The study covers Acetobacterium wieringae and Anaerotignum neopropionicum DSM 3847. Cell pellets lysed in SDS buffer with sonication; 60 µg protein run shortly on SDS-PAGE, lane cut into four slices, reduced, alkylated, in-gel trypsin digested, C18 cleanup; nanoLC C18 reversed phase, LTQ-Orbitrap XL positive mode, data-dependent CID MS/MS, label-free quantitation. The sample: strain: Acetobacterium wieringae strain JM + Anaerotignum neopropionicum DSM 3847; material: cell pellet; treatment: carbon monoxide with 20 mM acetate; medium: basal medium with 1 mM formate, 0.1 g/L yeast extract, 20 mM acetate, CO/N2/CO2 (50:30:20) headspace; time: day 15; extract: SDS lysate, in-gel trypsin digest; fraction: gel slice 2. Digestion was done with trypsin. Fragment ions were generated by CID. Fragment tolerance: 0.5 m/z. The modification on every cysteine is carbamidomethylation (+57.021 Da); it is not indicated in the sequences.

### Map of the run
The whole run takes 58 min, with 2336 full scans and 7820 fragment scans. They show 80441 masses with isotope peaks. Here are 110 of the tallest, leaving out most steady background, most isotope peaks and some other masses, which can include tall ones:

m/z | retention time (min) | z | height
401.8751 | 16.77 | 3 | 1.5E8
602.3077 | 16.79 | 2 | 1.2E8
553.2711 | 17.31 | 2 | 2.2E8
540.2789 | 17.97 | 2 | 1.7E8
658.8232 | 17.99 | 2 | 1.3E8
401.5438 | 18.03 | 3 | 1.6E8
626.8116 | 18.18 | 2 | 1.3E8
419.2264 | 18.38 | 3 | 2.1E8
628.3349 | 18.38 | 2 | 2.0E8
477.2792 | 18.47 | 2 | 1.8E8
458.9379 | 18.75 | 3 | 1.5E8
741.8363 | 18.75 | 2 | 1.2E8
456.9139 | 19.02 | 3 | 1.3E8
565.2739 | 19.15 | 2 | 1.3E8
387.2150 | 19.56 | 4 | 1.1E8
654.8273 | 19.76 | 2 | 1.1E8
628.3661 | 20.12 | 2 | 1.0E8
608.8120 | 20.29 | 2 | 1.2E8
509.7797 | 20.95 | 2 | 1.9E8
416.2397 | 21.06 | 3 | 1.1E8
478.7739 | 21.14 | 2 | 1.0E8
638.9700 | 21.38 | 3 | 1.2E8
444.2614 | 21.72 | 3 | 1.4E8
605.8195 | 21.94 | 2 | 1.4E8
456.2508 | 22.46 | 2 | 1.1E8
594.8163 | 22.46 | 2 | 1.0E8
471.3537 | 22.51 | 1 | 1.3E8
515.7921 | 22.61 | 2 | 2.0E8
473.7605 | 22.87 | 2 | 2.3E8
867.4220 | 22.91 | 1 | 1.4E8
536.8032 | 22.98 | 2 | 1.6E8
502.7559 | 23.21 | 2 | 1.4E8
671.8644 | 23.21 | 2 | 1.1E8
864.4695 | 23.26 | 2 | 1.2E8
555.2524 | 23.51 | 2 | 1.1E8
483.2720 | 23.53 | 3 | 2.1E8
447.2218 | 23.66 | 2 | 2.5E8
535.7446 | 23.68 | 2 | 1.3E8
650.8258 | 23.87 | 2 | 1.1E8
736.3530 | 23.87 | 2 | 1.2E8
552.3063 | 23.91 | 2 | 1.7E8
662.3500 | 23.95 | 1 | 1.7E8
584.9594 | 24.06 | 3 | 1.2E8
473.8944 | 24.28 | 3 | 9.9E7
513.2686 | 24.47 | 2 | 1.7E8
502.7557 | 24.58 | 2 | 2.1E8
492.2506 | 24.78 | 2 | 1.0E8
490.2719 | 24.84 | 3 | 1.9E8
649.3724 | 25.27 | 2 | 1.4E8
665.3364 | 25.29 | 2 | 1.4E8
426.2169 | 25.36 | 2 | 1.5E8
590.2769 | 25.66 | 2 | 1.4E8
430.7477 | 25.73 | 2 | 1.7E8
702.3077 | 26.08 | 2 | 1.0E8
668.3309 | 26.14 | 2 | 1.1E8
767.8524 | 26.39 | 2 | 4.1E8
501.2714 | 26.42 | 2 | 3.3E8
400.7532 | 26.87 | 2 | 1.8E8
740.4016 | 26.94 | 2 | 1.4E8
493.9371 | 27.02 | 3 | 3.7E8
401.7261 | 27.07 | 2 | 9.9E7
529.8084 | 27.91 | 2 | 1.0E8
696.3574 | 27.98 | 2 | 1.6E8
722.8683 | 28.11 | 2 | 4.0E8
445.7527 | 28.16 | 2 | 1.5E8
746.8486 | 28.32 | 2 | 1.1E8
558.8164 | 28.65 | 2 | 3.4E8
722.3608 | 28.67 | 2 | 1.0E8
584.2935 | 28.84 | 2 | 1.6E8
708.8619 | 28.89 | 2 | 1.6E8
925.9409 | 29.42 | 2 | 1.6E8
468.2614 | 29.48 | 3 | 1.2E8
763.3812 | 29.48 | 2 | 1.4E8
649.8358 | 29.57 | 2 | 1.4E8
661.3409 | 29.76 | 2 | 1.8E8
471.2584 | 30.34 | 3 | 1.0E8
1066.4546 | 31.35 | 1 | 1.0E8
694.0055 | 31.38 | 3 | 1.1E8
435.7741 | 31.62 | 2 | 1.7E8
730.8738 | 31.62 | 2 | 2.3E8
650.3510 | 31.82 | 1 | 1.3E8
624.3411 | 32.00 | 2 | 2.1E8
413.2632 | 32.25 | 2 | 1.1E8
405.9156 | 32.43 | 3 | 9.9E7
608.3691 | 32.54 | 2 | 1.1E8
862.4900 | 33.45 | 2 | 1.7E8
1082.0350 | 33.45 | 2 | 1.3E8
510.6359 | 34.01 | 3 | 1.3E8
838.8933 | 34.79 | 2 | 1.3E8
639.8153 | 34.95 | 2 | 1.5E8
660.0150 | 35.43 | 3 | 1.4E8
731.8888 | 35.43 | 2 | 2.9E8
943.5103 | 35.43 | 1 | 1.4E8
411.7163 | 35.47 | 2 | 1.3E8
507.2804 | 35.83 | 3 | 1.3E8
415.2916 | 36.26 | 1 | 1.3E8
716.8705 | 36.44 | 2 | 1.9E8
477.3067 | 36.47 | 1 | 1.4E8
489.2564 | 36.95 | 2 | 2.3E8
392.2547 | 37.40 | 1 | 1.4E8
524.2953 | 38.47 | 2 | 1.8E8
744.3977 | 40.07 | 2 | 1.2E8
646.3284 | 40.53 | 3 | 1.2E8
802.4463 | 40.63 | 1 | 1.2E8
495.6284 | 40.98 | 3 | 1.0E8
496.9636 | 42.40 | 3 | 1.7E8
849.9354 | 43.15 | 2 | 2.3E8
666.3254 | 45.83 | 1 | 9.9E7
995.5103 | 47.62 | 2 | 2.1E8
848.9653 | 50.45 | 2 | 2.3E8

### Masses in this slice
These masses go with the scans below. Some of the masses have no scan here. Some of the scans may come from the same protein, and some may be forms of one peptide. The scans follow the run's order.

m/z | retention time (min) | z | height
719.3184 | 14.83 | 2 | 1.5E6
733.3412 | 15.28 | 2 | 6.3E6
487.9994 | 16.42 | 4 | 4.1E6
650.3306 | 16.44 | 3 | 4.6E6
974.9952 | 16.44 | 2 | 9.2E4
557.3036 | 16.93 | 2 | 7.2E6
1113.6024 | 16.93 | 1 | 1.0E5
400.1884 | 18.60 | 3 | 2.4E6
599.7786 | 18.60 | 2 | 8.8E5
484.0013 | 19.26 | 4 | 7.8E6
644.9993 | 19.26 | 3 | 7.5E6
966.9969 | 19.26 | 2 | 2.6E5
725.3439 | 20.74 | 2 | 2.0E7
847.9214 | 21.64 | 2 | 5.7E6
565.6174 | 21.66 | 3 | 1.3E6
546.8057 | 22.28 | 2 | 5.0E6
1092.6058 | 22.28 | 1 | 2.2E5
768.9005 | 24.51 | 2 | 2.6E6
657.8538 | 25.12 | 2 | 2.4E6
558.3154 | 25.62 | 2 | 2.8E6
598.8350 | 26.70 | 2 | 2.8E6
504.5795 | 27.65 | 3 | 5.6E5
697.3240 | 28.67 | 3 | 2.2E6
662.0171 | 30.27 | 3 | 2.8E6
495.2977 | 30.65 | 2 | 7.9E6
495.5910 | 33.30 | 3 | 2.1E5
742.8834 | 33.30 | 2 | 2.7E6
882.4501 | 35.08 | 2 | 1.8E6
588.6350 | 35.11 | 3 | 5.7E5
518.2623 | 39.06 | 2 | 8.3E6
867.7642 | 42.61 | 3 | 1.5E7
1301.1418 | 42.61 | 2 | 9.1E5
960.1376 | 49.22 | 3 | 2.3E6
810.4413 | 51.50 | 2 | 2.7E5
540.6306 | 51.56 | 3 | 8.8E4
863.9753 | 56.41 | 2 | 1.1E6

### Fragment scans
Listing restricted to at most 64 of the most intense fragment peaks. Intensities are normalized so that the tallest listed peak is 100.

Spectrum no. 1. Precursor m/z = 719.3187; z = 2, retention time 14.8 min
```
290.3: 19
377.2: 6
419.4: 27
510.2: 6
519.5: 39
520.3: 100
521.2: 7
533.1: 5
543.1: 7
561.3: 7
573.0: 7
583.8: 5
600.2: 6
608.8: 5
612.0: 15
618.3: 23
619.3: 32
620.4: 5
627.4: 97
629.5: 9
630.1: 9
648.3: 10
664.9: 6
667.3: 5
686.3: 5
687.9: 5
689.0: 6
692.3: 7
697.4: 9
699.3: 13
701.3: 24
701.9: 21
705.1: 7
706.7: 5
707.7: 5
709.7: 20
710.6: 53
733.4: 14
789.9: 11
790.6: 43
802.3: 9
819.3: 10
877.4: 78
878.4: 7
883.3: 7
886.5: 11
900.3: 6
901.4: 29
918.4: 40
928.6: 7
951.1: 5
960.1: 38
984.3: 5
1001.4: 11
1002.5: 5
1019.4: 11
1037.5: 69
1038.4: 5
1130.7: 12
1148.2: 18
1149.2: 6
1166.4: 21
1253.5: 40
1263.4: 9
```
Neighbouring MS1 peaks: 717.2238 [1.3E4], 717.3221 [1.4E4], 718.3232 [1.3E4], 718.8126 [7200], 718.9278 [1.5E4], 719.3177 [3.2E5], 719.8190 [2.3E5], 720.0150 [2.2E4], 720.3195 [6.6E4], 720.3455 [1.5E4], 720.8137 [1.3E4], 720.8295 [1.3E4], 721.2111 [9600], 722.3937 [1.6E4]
Putative IDs: {"AISECSGNVTEDR": "99%"}
Source protein: Probable nicotinate-nucleotide pyrophosphorylase [carboxylating] (nadC, A0A5D0WPR0, Acetobacterium wieringae)
What each peak is: 290.3 y_2, 419.4 y_3, 519.5 y_9^2, 520.3 y_4, 521.2 y_4 13C, 533.1 a_5, 543.1 b_5-H2O, 561.3 b_5, 583.8 y_10^2, 618.3 y_11-H2O^2, 619.3 y_5, 627.4 y_11^2, 630.1 b_6-H2O, 648.3 b_6, 705.1 b_7, 710.6 parent-H2O^2, 733.4 y_6, 790.6 y_7, 802.3 b_8-NH3, 819.3 b_8, 877.4 y_8, 878.4 y_8 13C, 900.3 b_9-H2O, 901.4 b_9-NH3, 918.4 b_9, 1001.4 b_10-H2O, 1019.4 b_10, 1037.5 y_9, 1038.4 y_9 13C, 1130.7 b_11-H2O, 1166.4 y_10, 1253.5 y_11, 1263.4 b_12

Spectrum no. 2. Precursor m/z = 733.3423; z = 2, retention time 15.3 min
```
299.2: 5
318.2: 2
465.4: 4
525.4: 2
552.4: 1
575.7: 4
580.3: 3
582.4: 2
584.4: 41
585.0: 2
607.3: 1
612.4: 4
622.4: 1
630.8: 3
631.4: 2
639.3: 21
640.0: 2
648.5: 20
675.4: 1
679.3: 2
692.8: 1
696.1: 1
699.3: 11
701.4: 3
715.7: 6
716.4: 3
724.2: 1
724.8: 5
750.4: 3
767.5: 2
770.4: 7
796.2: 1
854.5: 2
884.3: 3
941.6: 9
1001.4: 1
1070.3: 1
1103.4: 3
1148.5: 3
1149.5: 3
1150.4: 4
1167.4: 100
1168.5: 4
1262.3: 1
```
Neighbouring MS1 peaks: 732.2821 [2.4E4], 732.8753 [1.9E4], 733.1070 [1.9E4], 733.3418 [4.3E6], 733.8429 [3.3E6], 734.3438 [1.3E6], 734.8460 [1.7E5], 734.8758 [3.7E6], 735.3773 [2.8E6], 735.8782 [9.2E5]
Putative IDs: {"VAQPEGNASFM(ox)NGK": "99%"}
Source protein: DUF362 domain-containing protein (LNN31_12040, A0ABY6HD70, Acetobacterium wieringae)
What each peak is: 299.2 b_3, 318.2 y_3, 465.4 y_4, 525.4 b_5, 584.4 y_11^2, 612.4 y_5, 639.3 y_12-H2O^2, 648.5 y_12^2, 699.3 y_6, 750.4 b_8-NH3, 767.5 b_8, 770.4 y_7, 884.3 y_8, 941.6 y_9, 1148.5 b_11, 1149.5 y_11-H2O, 1150.4 y_11-NH3, 1167.4 y_11, 1168.5 y_11 13C

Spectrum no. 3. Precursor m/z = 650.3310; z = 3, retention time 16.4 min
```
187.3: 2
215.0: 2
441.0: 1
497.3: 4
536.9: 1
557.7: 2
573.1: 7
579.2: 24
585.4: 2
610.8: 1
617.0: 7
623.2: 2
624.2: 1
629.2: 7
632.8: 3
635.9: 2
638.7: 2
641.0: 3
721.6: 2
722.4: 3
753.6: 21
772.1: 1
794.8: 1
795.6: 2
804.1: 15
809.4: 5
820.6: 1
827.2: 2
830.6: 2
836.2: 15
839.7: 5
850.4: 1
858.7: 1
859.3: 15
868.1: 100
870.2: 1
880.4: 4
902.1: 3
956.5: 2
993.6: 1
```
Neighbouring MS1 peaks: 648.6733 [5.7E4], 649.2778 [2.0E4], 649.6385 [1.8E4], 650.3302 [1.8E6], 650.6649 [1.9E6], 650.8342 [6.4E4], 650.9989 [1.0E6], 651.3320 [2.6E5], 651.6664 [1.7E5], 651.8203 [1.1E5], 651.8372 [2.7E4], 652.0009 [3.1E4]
Putative IDs: {"TLGATPSKAEIASHQM(ox)YK": "99%"}
Source protein: Type II secretion system protein (FXB42_03750, A0A5D0WTF1, Acetobacterium wieringae)
What each peak is: 187.3 a_2, 497.3 y_8^2, 579.2 y_16^3, 617.0 y_17^3, 722.4 y_5, 753.6 y_13^2, 804.1 y_14^2, 809.4 y_6, 839.7 y_15^2, 859.3 y_16-H2O^2 or y_16-NH3^2, 868.1 y_16^2, 880.4 y_7, 902.1 b_17^2, 956.5 b_10

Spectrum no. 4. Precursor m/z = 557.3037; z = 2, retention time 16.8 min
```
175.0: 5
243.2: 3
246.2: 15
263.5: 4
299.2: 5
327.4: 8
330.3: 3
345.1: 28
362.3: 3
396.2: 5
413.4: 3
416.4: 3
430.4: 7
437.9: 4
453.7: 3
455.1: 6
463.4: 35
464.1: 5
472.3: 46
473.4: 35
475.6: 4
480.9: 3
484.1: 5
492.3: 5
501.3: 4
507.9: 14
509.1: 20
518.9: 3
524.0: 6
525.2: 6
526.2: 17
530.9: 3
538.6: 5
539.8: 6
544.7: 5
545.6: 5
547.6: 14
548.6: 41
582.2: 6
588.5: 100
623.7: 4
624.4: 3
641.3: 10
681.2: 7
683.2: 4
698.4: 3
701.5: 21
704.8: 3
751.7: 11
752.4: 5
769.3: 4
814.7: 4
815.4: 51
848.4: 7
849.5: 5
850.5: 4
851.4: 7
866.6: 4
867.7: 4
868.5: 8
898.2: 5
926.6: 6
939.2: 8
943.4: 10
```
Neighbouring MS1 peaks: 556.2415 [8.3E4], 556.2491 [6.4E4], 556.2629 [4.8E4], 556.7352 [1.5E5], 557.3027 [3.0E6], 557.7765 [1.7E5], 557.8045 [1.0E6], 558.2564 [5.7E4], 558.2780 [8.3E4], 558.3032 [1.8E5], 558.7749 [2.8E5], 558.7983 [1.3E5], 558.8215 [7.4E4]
Putative IDs: {"VAQNLDGAVAR": "99%"}
Source protein: LUD domain-containing protein (CLNEO_13310, A0A136WFY4, Anaerotignum neopropionicum)
What each peak is: 246.2 y_2, 299.2 b_3, 345.1 y_3, 396.2 b_4-NH3, 416.4 y_4, 463.4 y_9-H2O^2, 472.3 y_9^2, 507.9 y_10^2, 526.2 b_5, 548.6 parent-H2O^2, 588.5 y_6, 624.4 b_6-NH3, 641.3 b_6, 681.2 b_7-NH3, 698.4 b_7, 701.5 y_7, 752.4 b_8-NH3, 769.3 b_8, 815.4 y_8, 851.4 b_9-NH3, 868.5 b_9, 943.4 y_9

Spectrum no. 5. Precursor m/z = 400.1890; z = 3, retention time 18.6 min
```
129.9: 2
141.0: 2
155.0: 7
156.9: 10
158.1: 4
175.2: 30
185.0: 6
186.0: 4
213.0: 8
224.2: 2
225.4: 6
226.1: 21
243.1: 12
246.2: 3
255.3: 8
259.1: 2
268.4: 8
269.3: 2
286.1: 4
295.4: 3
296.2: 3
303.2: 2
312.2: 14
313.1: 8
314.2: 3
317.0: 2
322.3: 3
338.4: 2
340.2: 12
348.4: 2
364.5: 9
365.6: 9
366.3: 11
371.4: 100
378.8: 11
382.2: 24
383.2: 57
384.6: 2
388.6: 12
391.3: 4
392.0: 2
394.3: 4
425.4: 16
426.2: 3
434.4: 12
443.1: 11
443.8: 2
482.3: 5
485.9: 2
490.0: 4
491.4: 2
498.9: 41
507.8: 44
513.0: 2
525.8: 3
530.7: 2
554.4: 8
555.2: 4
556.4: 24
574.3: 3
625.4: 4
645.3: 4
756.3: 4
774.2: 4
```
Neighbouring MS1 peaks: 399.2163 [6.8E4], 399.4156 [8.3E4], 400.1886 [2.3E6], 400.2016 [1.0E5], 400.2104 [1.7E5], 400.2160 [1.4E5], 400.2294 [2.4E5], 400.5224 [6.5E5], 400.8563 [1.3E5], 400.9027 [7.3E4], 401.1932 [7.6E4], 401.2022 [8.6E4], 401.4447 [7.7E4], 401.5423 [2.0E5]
Putative IDs: {"SPEEMAELHR": "99%"}
Source protein: LUD domain-containing protein (CLNEO_13310, A0A136WFY4, Anaerotignum neopropionicum)
What each peak is: 175.2 y_1, 185.0 b_2, 286.1 a_3, 312.2 y_2, 371.4 y_9^3, 378.8 y_6^2 or b_7-H2O^2, 425.4 y_3, 426.2 y_3 13C, 434.4 y_7-H2O^2, 443.1 b_4 or y_7^2, 498.9 y_8-H2O^2, 507.8 y_8^2, 513.0 b_9^2, 554.4 y_4, 556.4 y_9^2, 574.3 b_5, 625.4 y_5, 645.3 b_6

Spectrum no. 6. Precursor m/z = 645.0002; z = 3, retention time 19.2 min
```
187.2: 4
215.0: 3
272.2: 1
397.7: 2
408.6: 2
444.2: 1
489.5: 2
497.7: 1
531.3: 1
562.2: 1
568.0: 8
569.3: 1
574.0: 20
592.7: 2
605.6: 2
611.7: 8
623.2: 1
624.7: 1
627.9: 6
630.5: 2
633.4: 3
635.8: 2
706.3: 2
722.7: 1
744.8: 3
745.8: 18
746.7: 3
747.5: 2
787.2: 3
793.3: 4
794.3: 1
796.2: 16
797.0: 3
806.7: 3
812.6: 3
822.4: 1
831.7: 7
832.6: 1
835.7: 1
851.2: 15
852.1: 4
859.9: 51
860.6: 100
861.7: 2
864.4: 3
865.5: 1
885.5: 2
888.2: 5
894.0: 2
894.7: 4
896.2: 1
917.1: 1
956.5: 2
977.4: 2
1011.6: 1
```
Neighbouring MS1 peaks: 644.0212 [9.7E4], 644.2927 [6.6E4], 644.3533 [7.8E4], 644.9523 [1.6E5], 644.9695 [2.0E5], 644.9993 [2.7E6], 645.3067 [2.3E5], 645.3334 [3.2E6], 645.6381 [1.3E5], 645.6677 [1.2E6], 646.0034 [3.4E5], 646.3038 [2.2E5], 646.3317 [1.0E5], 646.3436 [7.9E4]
Against scan 3, this peptide measures about 15.99 Da lighter. Shifted by that mass, divided by the ion's charge: scan 3's y_5 to 706.3, y_6 to 793.3, y_7 to 864.4, y_13^2 to 745.8, y_14^2 to 796.2.
Putative IDs: {"TLGATPSKAEIASHQMYK": "99%"}
Source protein: Type II secretion system protein (FXB42_03750, A0A5D0WTF1, Acetobacterium wieringae)
What each peak is: 187.2 a_2, 215.0 b_2, 568.0 y_16-NH3^3 or y_16-H2O^3, 574.0 y_16^3, 706.3 y_5, 745.8 y_13^2, 793.3 y_6, 794.3 y_6 13C, 796.2 y_14^2, 812.6 b_16^2, 851.2 y_16-H2O^2 or y_16-NH3^2, 859.9 y_16^2, 864.4 y_7, 865.5 y_7 13C

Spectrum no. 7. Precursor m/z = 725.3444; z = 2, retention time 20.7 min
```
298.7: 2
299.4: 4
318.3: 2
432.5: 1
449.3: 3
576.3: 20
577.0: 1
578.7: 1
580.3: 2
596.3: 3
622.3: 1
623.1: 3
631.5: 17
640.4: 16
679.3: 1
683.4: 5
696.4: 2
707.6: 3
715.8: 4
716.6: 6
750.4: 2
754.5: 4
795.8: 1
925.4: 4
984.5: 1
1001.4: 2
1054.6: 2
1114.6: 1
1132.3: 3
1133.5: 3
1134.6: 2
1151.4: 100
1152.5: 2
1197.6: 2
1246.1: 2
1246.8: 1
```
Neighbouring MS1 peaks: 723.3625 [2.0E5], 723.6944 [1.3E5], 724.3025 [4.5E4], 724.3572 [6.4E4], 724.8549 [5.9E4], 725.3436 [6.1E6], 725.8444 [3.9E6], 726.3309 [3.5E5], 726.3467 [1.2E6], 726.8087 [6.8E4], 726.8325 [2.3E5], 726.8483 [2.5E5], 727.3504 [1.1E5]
Relative to scan 2, the neutral mass is about 16.00 Da lighter. The peaks in common include scan 2's b_3. Moved by the same mass: that scan's b_11 to 1132.3, y_4 to 449.3, y_5 to 596.3, y_6 to 683.4, y_7 to 754.5.
Putative IDs: {"VAQPEGNASFMNGK": "99%"}
Source protein: DUF362 domain-containing protein (LNN31_12040, A0ABY6HD70, Acetobacterium wieringae)
What each peak is: 299.4 b_3, 449.3 y_4, 576.3 y_11^2, 596.3 y_5, 631.5 y_12-H2O^2, 640.4 y_12^2, 683.4 y_6, 696.4 b_7, 754.5 y_7, 925.4 y_9, 1001.4 b_10, 1132.3 b_11, 1133.5 y_11-H2O, 1151.4 y_11, 1152.5 y_11 13C

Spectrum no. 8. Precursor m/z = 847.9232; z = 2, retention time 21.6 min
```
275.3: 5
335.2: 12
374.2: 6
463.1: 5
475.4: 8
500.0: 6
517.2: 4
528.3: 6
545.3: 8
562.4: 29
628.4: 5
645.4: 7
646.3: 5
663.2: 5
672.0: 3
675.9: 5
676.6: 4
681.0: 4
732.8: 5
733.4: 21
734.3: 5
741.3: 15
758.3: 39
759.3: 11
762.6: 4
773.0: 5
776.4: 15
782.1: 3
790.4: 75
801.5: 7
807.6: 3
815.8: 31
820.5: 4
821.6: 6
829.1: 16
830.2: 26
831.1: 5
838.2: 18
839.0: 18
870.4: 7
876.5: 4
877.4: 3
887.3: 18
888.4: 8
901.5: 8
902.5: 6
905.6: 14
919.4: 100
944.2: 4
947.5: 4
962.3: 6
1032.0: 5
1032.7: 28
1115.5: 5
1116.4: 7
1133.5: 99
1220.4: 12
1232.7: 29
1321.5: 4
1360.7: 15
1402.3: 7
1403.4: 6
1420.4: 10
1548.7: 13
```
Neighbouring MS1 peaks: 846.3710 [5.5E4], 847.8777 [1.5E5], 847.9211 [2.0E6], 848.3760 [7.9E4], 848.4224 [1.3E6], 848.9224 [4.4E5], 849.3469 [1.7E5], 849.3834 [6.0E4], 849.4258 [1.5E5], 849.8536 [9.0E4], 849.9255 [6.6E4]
Putative IDs: {"NGYQVTIEGGNSTVQK": "99%"}
Source protein: Type II secretion system protein (FXB42_03750, A0A5D0WTF1, Acetobacterium wieringae)
What each peak is: 275.3 y_2, 335.2 b_3, 374.2 y_3, 463.1 b_4, 475.4 y_4, 562.4 y_5 or b_5, 645.4 b_6-H2O, 663.2 b_6, 676.6 y_6, 681.0 y_13^2, 733.4 y_7, 734.3 y_7 13C, 758.3 b_7-H2O, 762.6 y_14^2, 776.4 b_7, 790.4 y_8, 887.3 b_8-H2O, 901.5 y_9-H2O, 905.6 b_8, 919.4 y_9, 962.3 b_9, 1032.7 y_10, 1133.5 y_11 or b_11, 1220.4 b_12, 1232.7 y_12, 1321.5 b_13, 1360.7 y_13, 1548.7 b_15

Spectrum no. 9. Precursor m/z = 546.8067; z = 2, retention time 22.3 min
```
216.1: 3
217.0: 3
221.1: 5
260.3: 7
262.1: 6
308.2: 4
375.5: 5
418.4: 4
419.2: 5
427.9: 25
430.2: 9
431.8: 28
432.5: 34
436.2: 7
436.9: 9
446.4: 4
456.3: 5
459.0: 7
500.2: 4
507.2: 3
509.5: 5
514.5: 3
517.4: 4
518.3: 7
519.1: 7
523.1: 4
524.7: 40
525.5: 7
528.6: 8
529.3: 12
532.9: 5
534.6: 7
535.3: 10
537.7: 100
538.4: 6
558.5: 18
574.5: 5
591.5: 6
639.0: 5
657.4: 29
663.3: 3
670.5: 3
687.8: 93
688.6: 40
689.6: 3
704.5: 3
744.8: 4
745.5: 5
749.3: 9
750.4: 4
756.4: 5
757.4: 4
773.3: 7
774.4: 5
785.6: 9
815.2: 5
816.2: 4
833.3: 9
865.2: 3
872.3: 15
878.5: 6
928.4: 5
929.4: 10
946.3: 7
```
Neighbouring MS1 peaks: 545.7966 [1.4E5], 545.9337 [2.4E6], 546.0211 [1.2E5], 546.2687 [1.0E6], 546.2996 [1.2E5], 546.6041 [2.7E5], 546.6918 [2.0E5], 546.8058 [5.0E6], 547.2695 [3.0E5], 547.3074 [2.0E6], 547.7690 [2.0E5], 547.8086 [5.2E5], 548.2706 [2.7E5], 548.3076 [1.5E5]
Putative IDs: {"YGSQVQAVLK": "99%"}
Source protein: Nitric oxide reductase (fprA, A0A136WBA7, Anaerotignum neopropionicum)
What each peak is: 221.1 b_2, 260.3 y_2, 308.2 b_3, 419.2 b_4-NH3, 427.9 y_8-H2O^2, 430.2 y_4, 436.2 b_4, 436.9 y_8^2, 517.4 b_5-H2O, 535.3 b_5, 537.7 parent-H2O^2, 558.5 y_5, 657.4 y_6, 663.3 b_6, 785.6 y_7, 833.3 b_8, 872.3 y_8, 928.4 b_9-H2O, 929.4 y_9 or b_9-NH3

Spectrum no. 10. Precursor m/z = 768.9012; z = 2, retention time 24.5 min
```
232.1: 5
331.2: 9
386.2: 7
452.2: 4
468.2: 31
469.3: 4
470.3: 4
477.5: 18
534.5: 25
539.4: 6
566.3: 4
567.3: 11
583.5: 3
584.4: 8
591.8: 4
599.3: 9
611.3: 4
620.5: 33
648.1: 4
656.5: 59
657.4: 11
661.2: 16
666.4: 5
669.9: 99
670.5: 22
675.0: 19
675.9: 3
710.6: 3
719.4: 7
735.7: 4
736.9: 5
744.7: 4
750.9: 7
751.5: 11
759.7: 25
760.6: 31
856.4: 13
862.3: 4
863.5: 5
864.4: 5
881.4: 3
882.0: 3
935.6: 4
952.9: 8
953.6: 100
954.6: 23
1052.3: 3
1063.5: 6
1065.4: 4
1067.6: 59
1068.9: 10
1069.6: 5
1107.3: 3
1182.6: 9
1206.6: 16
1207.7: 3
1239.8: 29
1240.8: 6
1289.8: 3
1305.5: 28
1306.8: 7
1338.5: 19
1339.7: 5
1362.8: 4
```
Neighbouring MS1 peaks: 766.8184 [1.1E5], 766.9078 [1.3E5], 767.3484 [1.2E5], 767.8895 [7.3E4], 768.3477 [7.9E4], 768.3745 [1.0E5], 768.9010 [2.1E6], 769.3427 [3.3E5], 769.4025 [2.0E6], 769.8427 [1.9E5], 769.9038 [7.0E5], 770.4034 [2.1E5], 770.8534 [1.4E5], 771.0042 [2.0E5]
Putative IDs: {"VVVGDNPSLGMHVGR": "99%"}
Source protein: DUF362 domain-containing protein (LNN31_12040, A0ABY6HD70, Acetobacterium wieringae)
What each peak is: 232.1 y_2, 331.2 y_3, 452.2 b_5-H2O, 468.2 y_4, 469.3 y_4 13C, 470.3 b_5, 477.5 y_9^2, 534.5 y_10^2, 566.3 b_6-H2O, 567.3 b_6-NH3, 584.4 b_6, 591.8 y_11^2, 599.3 y_5, 620.5 y_12^2, 656.5 y_6, 657.4 y_6 13C, 669.9 y_13^2, 719.4 y_14^2, 751.5 b_8-NH3 or y_7-H2O, 759.7 parent-H2O^2, 856.4 y_8, 863.5 b_9-H2O, 881.4 b_9, 935.6 y_9-H2O, 953.6 y_9, 954.6 y_9 13C, 1067.6 y_10, 1069.6 b_11, 1182.6 y_11, 1206.6 b_12, 1207.7 b_12 13C, 1239.8 y_12, 1240.8 y_12 13C, 1305.5 b_13, 1338.5 y_13, 1339.7 y_13 13C, 1362.8 b_14

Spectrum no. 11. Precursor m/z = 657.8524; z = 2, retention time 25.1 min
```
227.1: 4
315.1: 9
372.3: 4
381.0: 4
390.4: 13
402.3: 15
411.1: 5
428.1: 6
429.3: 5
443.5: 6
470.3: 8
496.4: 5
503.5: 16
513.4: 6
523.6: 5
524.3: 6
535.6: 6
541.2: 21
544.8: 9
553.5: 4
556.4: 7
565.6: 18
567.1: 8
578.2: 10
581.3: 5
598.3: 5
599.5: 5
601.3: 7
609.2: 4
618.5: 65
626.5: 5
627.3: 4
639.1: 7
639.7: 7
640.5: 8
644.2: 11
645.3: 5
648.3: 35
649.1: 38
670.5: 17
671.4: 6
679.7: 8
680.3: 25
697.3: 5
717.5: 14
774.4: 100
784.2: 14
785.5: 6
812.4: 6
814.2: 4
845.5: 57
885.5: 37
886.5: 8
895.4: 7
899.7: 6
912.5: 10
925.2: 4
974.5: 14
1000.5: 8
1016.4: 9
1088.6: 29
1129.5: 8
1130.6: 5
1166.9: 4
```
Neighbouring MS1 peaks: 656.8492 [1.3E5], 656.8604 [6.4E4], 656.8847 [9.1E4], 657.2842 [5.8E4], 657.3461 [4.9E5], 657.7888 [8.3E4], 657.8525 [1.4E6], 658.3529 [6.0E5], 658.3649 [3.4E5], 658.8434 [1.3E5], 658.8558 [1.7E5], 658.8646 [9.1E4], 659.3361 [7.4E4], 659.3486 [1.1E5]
Putative IDs: {"ILNEAGVDLNTR": "99%"}
Source protein: Small ribosomal subunit protein uS13 (rpsM, A0A136WCT1, Anaerotignum neopropionicum)
What each peak is: 227.1 b_2, 372.3 y_3-H2O, 390.4 y_3, 470.3 b_4, 503.5 y_4, 513.4 a_5, 524.3 b_5-NH3, 541.2 b_5, 544.8 y_10^2, 581.3 b_6-NH3, 598.3 b_6, 618.5 y_5, 649.1 parent-H2O^2, 680.3 b_7-NH3, 697.3 b_7, 717.5 y_6, 774.4 y_7, 812.4 b_8, 845.5 y_8, 974.5 y_9, 1088.6 y_10

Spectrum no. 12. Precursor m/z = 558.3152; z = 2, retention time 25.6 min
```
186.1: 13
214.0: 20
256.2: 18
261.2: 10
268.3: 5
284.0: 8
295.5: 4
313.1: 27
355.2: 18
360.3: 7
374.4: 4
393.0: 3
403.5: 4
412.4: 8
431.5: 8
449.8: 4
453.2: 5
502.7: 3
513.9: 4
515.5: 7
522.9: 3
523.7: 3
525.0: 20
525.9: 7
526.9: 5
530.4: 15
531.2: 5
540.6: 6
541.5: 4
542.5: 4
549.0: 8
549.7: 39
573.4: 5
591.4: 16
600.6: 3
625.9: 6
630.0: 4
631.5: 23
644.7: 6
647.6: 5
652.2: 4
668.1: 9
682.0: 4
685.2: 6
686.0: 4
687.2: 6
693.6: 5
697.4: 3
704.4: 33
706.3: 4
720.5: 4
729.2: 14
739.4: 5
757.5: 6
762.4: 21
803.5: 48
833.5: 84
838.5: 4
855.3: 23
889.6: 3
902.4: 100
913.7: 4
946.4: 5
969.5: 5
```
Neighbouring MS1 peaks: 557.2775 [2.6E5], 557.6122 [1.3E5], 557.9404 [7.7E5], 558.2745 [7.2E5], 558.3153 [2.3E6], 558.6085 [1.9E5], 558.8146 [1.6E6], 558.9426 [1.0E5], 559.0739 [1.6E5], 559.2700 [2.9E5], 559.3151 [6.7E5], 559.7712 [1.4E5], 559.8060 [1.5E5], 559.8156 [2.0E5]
Putative IDs: {"NVVVICGINK": "99%"}
Source protein: LUD domain-containing protein (CLNEO_13310, A0A136WFY4, Anaerotignum neopropionicum)
What each peak is: 186.1 a_2, 214.0 b_2, 261.2 y_2, 313.1 b_3, 374.4 y_3, 412.4 b_4, 549.7 parent-H2O^2, 591.4 y_5, 685.2 b_6, 704.4 y_6, 803.5 y_7, 838.5 b_8-NH3, 855.3 b_8, 902.4 y_8, 969.5 b_9

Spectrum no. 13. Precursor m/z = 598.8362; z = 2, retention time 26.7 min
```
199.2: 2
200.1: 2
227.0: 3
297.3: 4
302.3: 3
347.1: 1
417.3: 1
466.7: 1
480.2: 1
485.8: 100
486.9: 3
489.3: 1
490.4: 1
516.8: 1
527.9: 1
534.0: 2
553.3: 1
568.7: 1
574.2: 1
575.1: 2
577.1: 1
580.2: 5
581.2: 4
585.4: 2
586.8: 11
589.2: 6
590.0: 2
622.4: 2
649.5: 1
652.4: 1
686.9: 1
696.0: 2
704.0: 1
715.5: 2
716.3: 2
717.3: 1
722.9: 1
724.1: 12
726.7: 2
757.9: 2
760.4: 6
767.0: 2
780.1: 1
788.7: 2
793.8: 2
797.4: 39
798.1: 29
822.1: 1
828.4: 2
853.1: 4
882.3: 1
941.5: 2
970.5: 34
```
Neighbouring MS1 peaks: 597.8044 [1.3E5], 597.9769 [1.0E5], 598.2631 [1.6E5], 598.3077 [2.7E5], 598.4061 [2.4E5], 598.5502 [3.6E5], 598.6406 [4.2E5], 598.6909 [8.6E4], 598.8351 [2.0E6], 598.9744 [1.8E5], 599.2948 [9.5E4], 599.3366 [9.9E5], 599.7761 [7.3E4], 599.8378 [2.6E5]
Putative IDs: {"IIPINENLDR": "65%"}
Source protein: AbrB/MazE/SpoVT family DNA-binding domain-containing protein (FXB42_07865, A0A5D0WN64, Acetobacterium wieringae), if the peptide is right
What each peak is: 227.0 b_2, 485.8 y_8^2, 760.4 y_6, 970.5 y_8

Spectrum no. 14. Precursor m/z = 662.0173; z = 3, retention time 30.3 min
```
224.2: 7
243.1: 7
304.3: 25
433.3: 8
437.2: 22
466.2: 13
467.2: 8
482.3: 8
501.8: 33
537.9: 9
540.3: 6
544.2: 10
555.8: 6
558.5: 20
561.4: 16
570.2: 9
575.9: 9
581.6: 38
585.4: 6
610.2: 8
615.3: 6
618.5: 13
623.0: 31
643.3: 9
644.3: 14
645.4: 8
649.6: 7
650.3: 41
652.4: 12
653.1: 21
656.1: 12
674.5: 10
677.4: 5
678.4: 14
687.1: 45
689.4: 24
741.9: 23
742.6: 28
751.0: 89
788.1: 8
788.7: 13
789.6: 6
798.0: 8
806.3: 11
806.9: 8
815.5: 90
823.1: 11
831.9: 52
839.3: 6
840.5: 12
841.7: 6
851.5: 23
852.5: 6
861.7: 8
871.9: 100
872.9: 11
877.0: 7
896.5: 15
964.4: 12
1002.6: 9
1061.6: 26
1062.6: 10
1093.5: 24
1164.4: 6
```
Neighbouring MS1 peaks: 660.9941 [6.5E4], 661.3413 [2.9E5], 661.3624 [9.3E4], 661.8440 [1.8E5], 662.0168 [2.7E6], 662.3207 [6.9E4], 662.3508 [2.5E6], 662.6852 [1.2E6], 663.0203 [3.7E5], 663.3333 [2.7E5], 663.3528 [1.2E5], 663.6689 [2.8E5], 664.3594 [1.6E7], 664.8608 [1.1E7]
Putative IDs: {"QLLEQQEIEAQIKEER": "99%"}
Source protein: Phenylalanine--tRNA ligase alpha subunit (pheS, A0A1F2PGA1, Acetobacterium wieringae)
What each peak is: 224.2 b_2-H2O, 304.3 y_2, 433.3 y_3, 437.2 y_7^2, 466.2 b_4-H2O, 501.8 y_8^2, 544.2 y_13^3 or y_4-NH3, 558.5 y_9^2, 561.4 y_4, 581.6 y_14^3, 623.0 y_10^2, 674.5 y_5, 687.1 y_11^2, 741.9 y_12-H2O^2, 751.0 y_12^2, 815.5 y_13^2, 831.9 b_14-H2O^2, 851.5 b_7-H2O, 871.9 y_14^2, 896.5 b_15-H2O^2, 1002.6 y_8

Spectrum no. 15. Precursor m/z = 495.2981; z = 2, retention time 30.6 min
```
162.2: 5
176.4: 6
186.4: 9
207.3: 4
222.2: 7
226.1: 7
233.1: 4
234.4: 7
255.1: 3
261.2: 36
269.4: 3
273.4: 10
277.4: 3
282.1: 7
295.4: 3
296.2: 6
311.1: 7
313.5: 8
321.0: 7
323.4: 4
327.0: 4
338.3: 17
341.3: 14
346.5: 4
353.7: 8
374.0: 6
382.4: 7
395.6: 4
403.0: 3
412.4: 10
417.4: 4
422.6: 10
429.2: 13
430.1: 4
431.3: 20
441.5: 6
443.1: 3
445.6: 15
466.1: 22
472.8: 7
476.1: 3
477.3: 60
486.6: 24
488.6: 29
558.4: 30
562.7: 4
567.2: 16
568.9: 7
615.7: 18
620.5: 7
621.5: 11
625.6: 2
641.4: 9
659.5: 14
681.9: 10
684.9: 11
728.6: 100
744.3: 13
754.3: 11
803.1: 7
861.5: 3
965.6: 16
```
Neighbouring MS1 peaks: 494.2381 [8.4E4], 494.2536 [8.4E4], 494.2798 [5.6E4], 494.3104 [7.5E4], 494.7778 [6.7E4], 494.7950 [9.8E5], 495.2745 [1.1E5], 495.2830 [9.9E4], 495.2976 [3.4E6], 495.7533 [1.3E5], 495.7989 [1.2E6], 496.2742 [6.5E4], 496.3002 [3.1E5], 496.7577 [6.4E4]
Putative IDs: no peptide assigned

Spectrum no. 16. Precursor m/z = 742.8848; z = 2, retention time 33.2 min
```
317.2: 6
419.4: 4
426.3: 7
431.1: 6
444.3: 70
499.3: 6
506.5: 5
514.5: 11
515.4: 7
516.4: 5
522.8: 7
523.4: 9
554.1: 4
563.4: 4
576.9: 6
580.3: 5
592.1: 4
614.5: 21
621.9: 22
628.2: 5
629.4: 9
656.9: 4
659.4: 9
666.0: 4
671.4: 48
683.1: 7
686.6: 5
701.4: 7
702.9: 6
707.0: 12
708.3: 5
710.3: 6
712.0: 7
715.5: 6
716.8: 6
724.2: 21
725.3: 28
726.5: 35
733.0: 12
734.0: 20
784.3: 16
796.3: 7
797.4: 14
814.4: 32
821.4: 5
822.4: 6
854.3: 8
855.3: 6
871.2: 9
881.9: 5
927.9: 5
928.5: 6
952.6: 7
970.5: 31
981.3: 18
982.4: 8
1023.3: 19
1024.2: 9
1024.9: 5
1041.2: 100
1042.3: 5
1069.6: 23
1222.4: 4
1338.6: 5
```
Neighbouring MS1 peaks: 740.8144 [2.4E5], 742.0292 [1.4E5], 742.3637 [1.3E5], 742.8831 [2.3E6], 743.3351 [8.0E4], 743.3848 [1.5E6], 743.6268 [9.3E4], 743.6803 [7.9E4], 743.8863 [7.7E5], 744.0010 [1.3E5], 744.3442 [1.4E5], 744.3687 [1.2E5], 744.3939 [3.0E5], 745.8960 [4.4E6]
Putative IDs: {"NSDVVDALGGLPAEK": "99%"}
Source protein: Iron-sulfur cluster assembly scaffold protein (iscU_1, A0A1F2PHE5, Acetobacterium wieringae)
What each peak is: 317.2 b_3, 426.3 y_4-H2O, 444.3 y_4, 614.5 y_6, 671.4 y_7, 683.1 b_7-H2O, 701.4 b_7, 734.0 parent-H2O^2, 784.3 y_8, 796.3 b_8-H2O, 797.4 b_8-NH3, 814.4 b_8, 854.3 b_9-NH3, 871.2 b_9, 928.5 b_10, 952.6 y_10-H2O, 970.5 y_10, 1023.3 b_11-H2O, 1024.2 b_11-H2O 13C, 1069.6 y_11, 1338.6 b_14

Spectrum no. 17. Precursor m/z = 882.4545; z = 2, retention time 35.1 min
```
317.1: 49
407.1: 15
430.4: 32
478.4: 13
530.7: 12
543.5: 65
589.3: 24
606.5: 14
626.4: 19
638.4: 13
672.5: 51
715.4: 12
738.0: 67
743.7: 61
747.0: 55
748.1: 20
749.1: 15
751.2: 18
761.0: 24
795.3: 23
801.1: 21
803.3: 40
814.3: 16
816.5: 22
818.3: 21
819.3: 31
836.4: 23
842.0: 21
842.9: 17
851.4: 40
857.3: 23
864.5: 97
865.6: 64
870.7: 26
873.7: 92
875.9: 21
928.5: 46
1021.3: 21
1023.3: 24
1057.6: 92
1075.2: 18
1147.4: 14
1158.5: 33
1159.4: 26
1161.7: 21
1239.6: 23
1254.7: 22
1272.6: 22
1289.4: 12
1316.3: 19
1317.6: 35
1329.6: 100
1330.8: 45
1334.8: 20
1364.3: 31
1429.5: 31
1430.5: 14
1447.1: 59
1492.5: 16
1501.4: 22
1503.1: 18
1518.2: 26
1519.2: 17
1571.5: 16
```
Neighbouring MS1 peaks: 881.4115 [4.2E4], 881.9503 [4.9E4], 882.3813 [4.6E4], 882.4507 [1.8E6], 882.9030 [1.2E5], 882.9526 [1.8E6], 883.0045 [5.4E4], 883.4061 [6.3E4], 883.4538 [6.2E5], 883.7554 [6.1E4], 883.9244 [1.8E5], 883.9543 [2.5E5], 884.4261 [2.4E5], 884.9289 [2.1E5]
Putative IDs: {"ASIYGNTENAAEILAAR": "99%"}
Source protein: Nitric oxide reductase (fprA, A0A136WBA7, Anaerotignum neopropionicum)
What each peak is: 317.1 y_3, 407.1 a_4, 430.4 y_4, 543.5 y_5, 589.3 b_6-NH3, 606.5 b_6, 672.5 y_6, 743.7 y_7, 747.0 y_14^2, 814.3 y_8, 818.3 b_8-H2O, 836.4 b_8, 873.7 parent-H2O^2, 928.5 y_9, 1021.3 b_10, 1057.6 y_10, 1158.5 y_11, 1159.4 y_11 13C, 1254.7 y_12-H2O, 1272.6 y_12, 1329.6 y_13, 1330.8 y_13 13C, 1334.8 b_13

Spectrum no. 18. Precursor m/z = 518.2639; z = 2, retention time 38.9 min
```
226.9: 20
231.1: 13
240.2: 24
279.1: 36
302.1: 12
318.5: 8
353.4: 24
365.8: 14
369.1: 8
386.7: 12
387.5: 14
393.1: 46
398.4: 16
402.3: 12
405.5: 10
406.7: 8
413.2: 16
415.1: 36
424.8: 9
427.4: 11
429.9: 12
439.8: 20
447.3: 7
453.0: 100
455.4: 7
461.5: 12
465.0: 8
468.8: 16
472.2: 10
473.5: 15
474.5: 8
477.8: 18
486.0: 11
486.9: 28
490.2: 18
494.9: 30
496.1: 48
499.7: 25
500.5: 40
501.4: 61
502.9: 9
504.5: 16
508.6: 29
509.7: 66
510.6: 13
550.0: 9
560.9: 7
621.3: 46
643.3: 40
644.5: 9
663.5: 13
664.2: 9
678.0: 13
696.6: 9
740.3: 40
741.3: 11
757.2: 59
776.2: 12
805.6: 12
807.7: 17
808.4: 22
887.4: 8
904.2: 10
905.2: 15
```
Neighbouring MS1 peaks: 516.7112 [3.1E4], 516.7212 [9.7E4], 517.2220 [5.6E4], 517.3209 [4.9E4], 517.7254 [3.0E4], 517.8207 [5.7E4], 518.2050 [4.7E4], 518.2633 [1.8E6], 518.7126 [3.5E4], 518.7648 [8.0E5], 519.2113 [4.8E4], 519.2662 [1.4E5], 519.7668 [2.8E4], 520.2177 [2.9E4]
Putative IDs: no confident match

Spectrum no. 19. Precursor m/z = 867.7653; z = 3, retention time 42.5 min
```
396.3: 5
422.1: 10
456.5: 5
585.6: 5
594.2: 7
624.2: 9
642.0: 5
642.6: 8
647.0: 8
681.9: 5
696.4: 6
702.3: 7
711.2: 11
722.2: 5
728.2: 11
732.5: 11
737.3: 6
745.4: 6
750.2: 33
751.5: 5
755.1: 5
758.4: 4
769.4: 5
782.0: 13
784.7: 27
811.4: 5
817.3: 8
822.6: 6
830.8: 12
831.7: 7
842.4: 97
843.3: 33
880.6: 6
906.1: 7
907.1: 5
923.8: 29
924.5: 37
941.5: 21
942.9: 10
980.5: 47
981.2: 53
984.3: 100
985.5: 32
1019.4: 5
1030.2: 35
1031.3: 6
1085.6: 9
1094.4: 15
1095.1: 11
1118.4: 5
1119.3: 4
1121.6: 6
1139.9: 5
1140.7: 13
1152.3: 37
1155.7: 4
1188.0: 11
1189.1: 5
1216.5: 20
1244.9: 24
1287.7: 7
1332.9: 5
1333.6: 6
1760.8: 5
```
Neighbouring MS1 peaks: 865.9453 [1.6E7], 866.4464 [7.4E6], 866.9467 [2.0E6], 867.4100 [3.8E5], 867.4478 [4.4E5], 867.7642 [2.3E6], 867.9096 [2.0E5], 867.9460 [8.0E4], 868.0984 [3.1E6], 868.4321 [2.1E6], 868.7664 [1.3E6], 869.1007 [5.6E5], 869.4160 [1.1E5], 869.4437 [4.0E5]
Putative IDs: {"LGGADEVIYFDEHDVVPVEIEGAK": "99%"}
Source protein: DUF362 domain-containing protein (LNN31_12040, A0ABY6HD70, Acetobacterium wieringae)
What each peak is: 396.3 b_5-H2O, 422.1 y_8^2, 624.2 b_7-H2O, 711.2 y_13^2, 737.3 b_8-H2O, 745.4 y_7, 830.8 b_15^2, 842.4 y_8 or y_15^2, 880.6 b_16^2, 923.8 y_16^2, 941.5 y_9, 980.5 y_17^2, 1030.2 y_18^2, 1085.6 y_19-H2O^2, 1094.4 y_19^2, 1152.3 y_20^2, 1188.0 y_21^2, 1216.5 y_22^2, 1244.9 y_23^2

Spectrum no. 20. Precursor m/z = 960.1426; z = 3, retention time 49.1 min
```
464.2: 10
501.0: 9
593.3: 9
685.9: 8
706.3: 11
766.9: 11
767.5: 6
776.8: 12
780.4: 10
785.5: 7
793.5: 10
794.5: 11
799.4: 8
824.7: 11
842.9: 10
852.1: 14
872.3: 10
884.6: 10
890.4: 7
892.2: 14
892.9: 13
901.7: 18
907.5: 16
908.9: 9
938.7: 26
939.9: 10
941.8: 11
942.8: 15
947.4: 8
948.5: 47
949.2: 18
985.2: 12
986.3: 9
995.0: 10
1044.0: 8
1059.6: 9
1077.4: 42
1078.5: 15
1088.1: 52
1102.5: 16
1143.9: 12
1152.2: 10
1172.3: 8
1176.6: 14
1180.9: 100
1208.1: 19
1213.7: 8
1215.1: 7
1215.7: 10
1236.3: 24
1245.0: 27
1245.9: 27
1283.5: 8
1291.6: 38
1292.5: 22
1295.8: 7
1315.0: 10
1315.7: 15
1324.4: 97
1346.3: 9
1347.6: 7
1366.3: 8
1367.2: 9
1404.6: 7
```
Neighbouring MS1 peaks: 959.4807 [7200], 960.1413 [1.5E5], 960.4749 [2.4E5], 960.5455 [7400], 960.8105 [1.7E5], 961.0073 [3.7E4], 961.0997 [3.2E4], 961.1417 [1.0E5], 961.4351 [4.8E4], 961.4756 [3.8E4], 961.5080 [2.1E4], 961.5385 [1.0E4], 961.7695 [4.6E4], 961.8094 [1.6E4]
Putative IDs: {"CAGTEGQGEIDLDKIDVLGNSIESVMK": "90%"}
Source protein: DUF362 domain-containing protein (LNN31_12040, A0ABY6HD70, Acetobacterium wieringae)
What each peak is: 464.2 y_4, 593.3 y_5, 706.3 y_6, 766.9 y_14^2, 785.5 b_15-H2O^2, 793.5 y_7, 794.5 b_15^2, 824.7 y_15^2 or y_23-H2O^3, 842.9 b_16-H2O^2, 852.1 b_16^2, 901.7 b_17^2, 907.5 y_8, 938.7 y_17^2, 947.4 y_9-NH3, 995.0 y_18^2, 1044.0 b_20^2, 1059.6 y_19^2, 1077.4 y_10, 1078.5 y_10 13C, 1088.1 y_20^2, 1152.2 y_21^2, 1176.6 y_11, 1180.9 y_22^2, 1208.1 b_23^2, 1245.0 y_23^2, 1291.6 y_12, 1292.5 y_12 13C, 1295.8 y_24^2, 1324.4 y_25^2, 1404.6 y_13

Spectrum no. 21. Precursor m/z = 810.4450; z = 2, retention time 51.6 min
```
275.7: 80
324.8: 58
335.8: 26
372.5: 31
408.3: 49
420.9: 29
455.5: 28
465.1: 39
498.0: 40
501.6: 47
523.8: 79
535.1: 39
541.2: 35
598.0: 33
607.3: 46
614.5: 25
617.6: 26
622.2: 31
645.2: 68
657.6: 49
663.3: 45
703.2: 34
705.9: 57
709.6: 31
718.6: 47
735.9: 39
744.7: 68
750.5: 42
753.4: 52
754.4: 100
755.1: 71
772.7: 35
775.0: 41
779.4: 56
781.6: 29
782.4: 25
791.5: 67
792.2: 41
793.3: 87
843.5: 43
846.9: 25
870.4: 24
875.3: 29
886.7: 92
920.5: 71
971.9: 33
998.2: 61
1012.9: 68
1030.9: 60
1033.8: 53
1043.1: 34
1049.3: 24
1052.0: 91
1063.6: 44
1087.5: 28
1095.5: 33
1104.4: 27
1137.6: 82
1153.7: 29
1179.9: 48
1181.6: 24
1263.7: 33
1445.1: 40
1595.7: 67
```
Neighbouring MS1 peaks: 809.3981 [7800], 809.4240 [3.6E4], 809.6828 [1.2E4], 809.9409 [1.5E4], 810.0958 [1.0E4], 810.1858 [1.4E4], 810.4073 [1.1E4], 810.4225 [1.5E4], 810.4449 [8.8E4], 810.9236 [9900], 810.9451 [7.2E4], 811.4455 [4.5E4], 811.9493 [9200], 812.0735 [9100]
Putative IDs: {"STLVDALLGQSNVFR": "90%"}
Source protein: Large ribosomal subunit assembly factor BipA (typA, A0A1F2PKF4, Acetobacterium wieringae)
What each peak is: 420.9 y_3, 535.1 y_4, 622.2 y_5, 750.5 y_6, 870.4 b_9, 920.5 y_8, 1033.8 y_9, 1087.5 y_10-NH3, 1104.4 y_10, 1181.6 b_12-H2O

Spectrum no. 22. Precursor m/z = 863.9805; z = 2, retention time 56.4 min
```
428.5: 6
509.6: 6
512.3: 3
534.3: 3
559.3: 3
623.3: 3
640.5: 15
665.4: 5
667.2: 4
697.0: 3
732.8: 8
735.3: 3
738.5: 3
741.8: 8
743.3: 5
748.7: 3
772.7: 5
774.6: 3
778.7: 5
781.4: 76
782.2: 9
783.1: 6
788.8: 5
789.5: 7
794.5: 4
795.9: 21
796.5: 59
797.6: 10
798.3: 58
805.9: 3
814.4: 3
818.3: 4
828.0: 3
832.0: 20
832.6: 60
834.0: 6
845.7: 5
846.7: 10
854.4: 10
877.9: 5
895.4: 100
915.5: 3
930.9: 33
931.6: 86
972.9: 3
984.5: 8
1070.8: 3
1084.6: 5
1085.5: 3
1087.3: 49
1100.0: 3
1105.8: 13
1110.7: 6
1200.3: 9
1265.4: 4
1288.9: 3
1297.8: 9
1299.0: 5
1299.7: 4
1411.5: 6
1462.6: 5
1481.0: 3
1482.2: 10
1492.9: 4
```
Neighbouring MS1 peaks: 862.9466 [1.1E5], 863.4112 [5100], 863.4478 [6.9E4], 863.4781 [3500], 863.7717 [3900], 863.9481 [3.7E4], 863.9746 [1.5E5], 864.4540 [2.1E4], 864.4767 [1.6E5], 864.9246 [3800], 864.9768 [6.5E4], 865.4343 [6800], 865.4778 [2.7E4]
Putative IDs: {"LCRGAGGSGLTGIRPVR": "40%"}
Source protein: tRNA(Ile)-lysidine synthase (tilS, A0A136WC75, Anaerotignum neopropionicum), if the peptide is right
What each peak is: 623.3 y_5-NH3, 640.5 y_5 or y_14-H2O^2, 781.4 y_7-NH3, 782.2 y_7-NH3 13C, 798.3 y_7, 1087.3 b_12, 1200.3 b_13, 1297.8 y_14, 1299.0 y_14 13C

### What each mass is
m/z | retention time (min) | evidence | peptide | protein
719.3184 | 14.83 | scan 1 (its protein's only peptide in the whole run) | AISECSGNVTEDR | nadC (rests on one peptide)
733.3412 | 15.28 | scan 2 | VAQPEGNASFM(ox)NGK | DUF362 domain-containing protein (A0ABY6HD70)
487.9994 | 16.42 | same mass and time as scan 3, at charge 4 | TLGATPSKAEIASHQM(ox)YK | Type II secretion system protein (A0A5D0WTF1)
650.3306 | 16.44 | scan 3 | TLGATPSKAEIASHQM(ox)YK | Type II secretion system protein (A0A5D0WTF1)
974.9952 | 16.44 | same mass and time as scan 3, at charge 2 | TLGATPSKAEIASHQM(ox)YK | Type II secretion system protein (A0A5D0WTF1)
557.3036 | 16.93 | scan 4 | VAQNLDGAVAR | LUD domain-containing protein (A0A136WFY4)
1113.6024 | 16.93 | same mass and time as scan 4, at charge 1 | VAQNLDGAVAR | LUD domain-containing protein (A0A136WFY4)
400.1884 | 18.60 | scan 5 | SPEEMAELHR | LUD domain-containing protein (A0A136WFY4)
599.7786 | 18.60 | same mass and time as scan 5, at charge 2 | SPEEMAELHR | LUD domain-containing protein (A0A136WFY4)
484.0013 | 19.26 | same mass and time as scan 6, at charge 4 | TLGATPSKAEIASHQMYK | Type II secretion system protein (A0A5D0WTF1)
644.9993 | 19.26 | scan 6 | TLGATPSKAEIASHQMYK | Type II secretion system protein (A0A5D0WTF1)
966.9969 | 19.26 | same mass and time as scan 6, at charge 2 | TLGATPSKAEIASHQMYK | Type II secretion system protein (A0A5D0WTF1)
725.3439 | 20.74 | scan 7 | VAQPEGNASFMNGK | DUF362 domain-containing protein (A0ABY6HD70)
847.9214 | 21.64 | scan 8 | NGYQVTIEGGNSTVQK | Type II secretion system protein (A0A5D0WTF1)
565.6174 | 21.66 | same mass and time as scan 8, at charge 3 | NGYQVTIEGGNSTVQK | Type II secretion system protein (A0A5D0WTF1)
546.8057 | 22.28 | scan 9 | YGSQVQAVLK | fprA
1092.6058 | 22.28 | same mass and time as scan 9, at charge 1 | YGSQVQAVLK | fprA
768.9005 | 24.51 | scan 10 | VVVGDNPSLGMHVGR | DUF362 domain-containing protein (A0ABY6HD70)
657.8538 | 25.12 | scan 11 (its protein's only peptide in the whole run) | ILNEAGVDLNTR | rpsM (rests on one peptide)
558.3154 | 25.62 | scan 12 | NVVVICGINK | LUD domain-containing protein (A0A136WFY4)
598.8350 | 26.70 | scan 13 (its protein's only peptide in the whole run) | IIPINENLDR (uncertain) | AbrB/MazE/SpoVT family DNA-binding domain-containing protein (A0A5D0WN64), if the peptide is right (rests on one peptide)
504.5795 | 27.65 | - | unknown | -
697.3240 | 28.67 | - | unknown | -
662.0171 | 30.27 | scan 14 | QLLEQQEIEAQIKEER | pheS
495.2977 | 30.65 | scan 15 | unknown | -
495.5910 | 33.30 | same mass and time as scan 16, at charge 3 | NSDVVDALGGLPAEK | Iron-sulfur cluster assembly scaffold protein (A0A1F2PHE5)
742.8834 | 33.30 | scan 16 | NSDVVDALGGLPAEK | Iron-sulfur cluster assembly scaffold protein (A0A1F2PHE5)
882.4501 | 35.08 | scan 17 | ASIYGNTENAAEILAAR | fprA
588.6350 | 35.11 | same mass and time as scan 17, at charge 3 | ASIYGNTENAAEILAAR | fprA
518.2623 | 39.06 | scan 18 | unknown | -
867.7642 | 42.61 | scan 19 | LGGADEVIYFDEHDVVPVEIEGAK | DUF362 domain-containing protein (A0ABY6HD70)
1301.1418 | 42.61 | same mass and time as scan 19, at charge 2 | LGGADEVIYFDEHDVVPVEIEGAK | DUF362 domain-containing protein (A0ABY6HD70)
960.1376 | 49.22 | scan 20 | CAGTEGQGEIDLDKIDVLGNSIESVMK | DUF362 domain-containing protein (A0ABY6HD70)
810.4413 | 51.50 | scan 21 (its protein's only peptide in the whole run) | STLVDALLGQSNVFR | typA (rests on one peptide)
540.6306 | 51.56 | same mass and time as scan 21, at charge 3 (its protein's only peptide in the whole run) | STLVDALLGQSNVFR | typA (rests on one peptide)
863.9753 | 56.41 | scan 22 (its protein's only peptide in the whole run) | LCRGAGGSGLTGIRPVR (only a guess) | tilS, if the peptide is right (rests on one peptide)

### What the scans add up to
- Scans 2, 7, 10, 19 and 20: 4 peptides of DUF362 domain-containing protein (LNN31_12040, A0ABY6HD70, Acetobacterium wieringae). These scans cover residues 11-24, 99-113, 129-152 and 280-306 of its 433 residues.
- Scans 3, 6 and 8: 2 peptides of Type II secretion system protein (FXB42_03750, A0A5D0WTF1, Acetobacterium wieringae). These scans cover residues 96-113 and 170-185 of its 190 residues.
- Scans 4, 5 and 12: 3 peptides of LUD domain-containing protein (CLNEO_13310, A0A136WFY4, Anaerotignum neopropionicum). These scans cover residues 82-91 and 131-151 of its 212 residues.
- Scans 9 and 17: 2 peptides of Nitric oxide reductase (fprA, A0A136WBA7, Anaerotignum neopropionicum). These scans cover residues 205-214 and 261-277 of its 402 residues.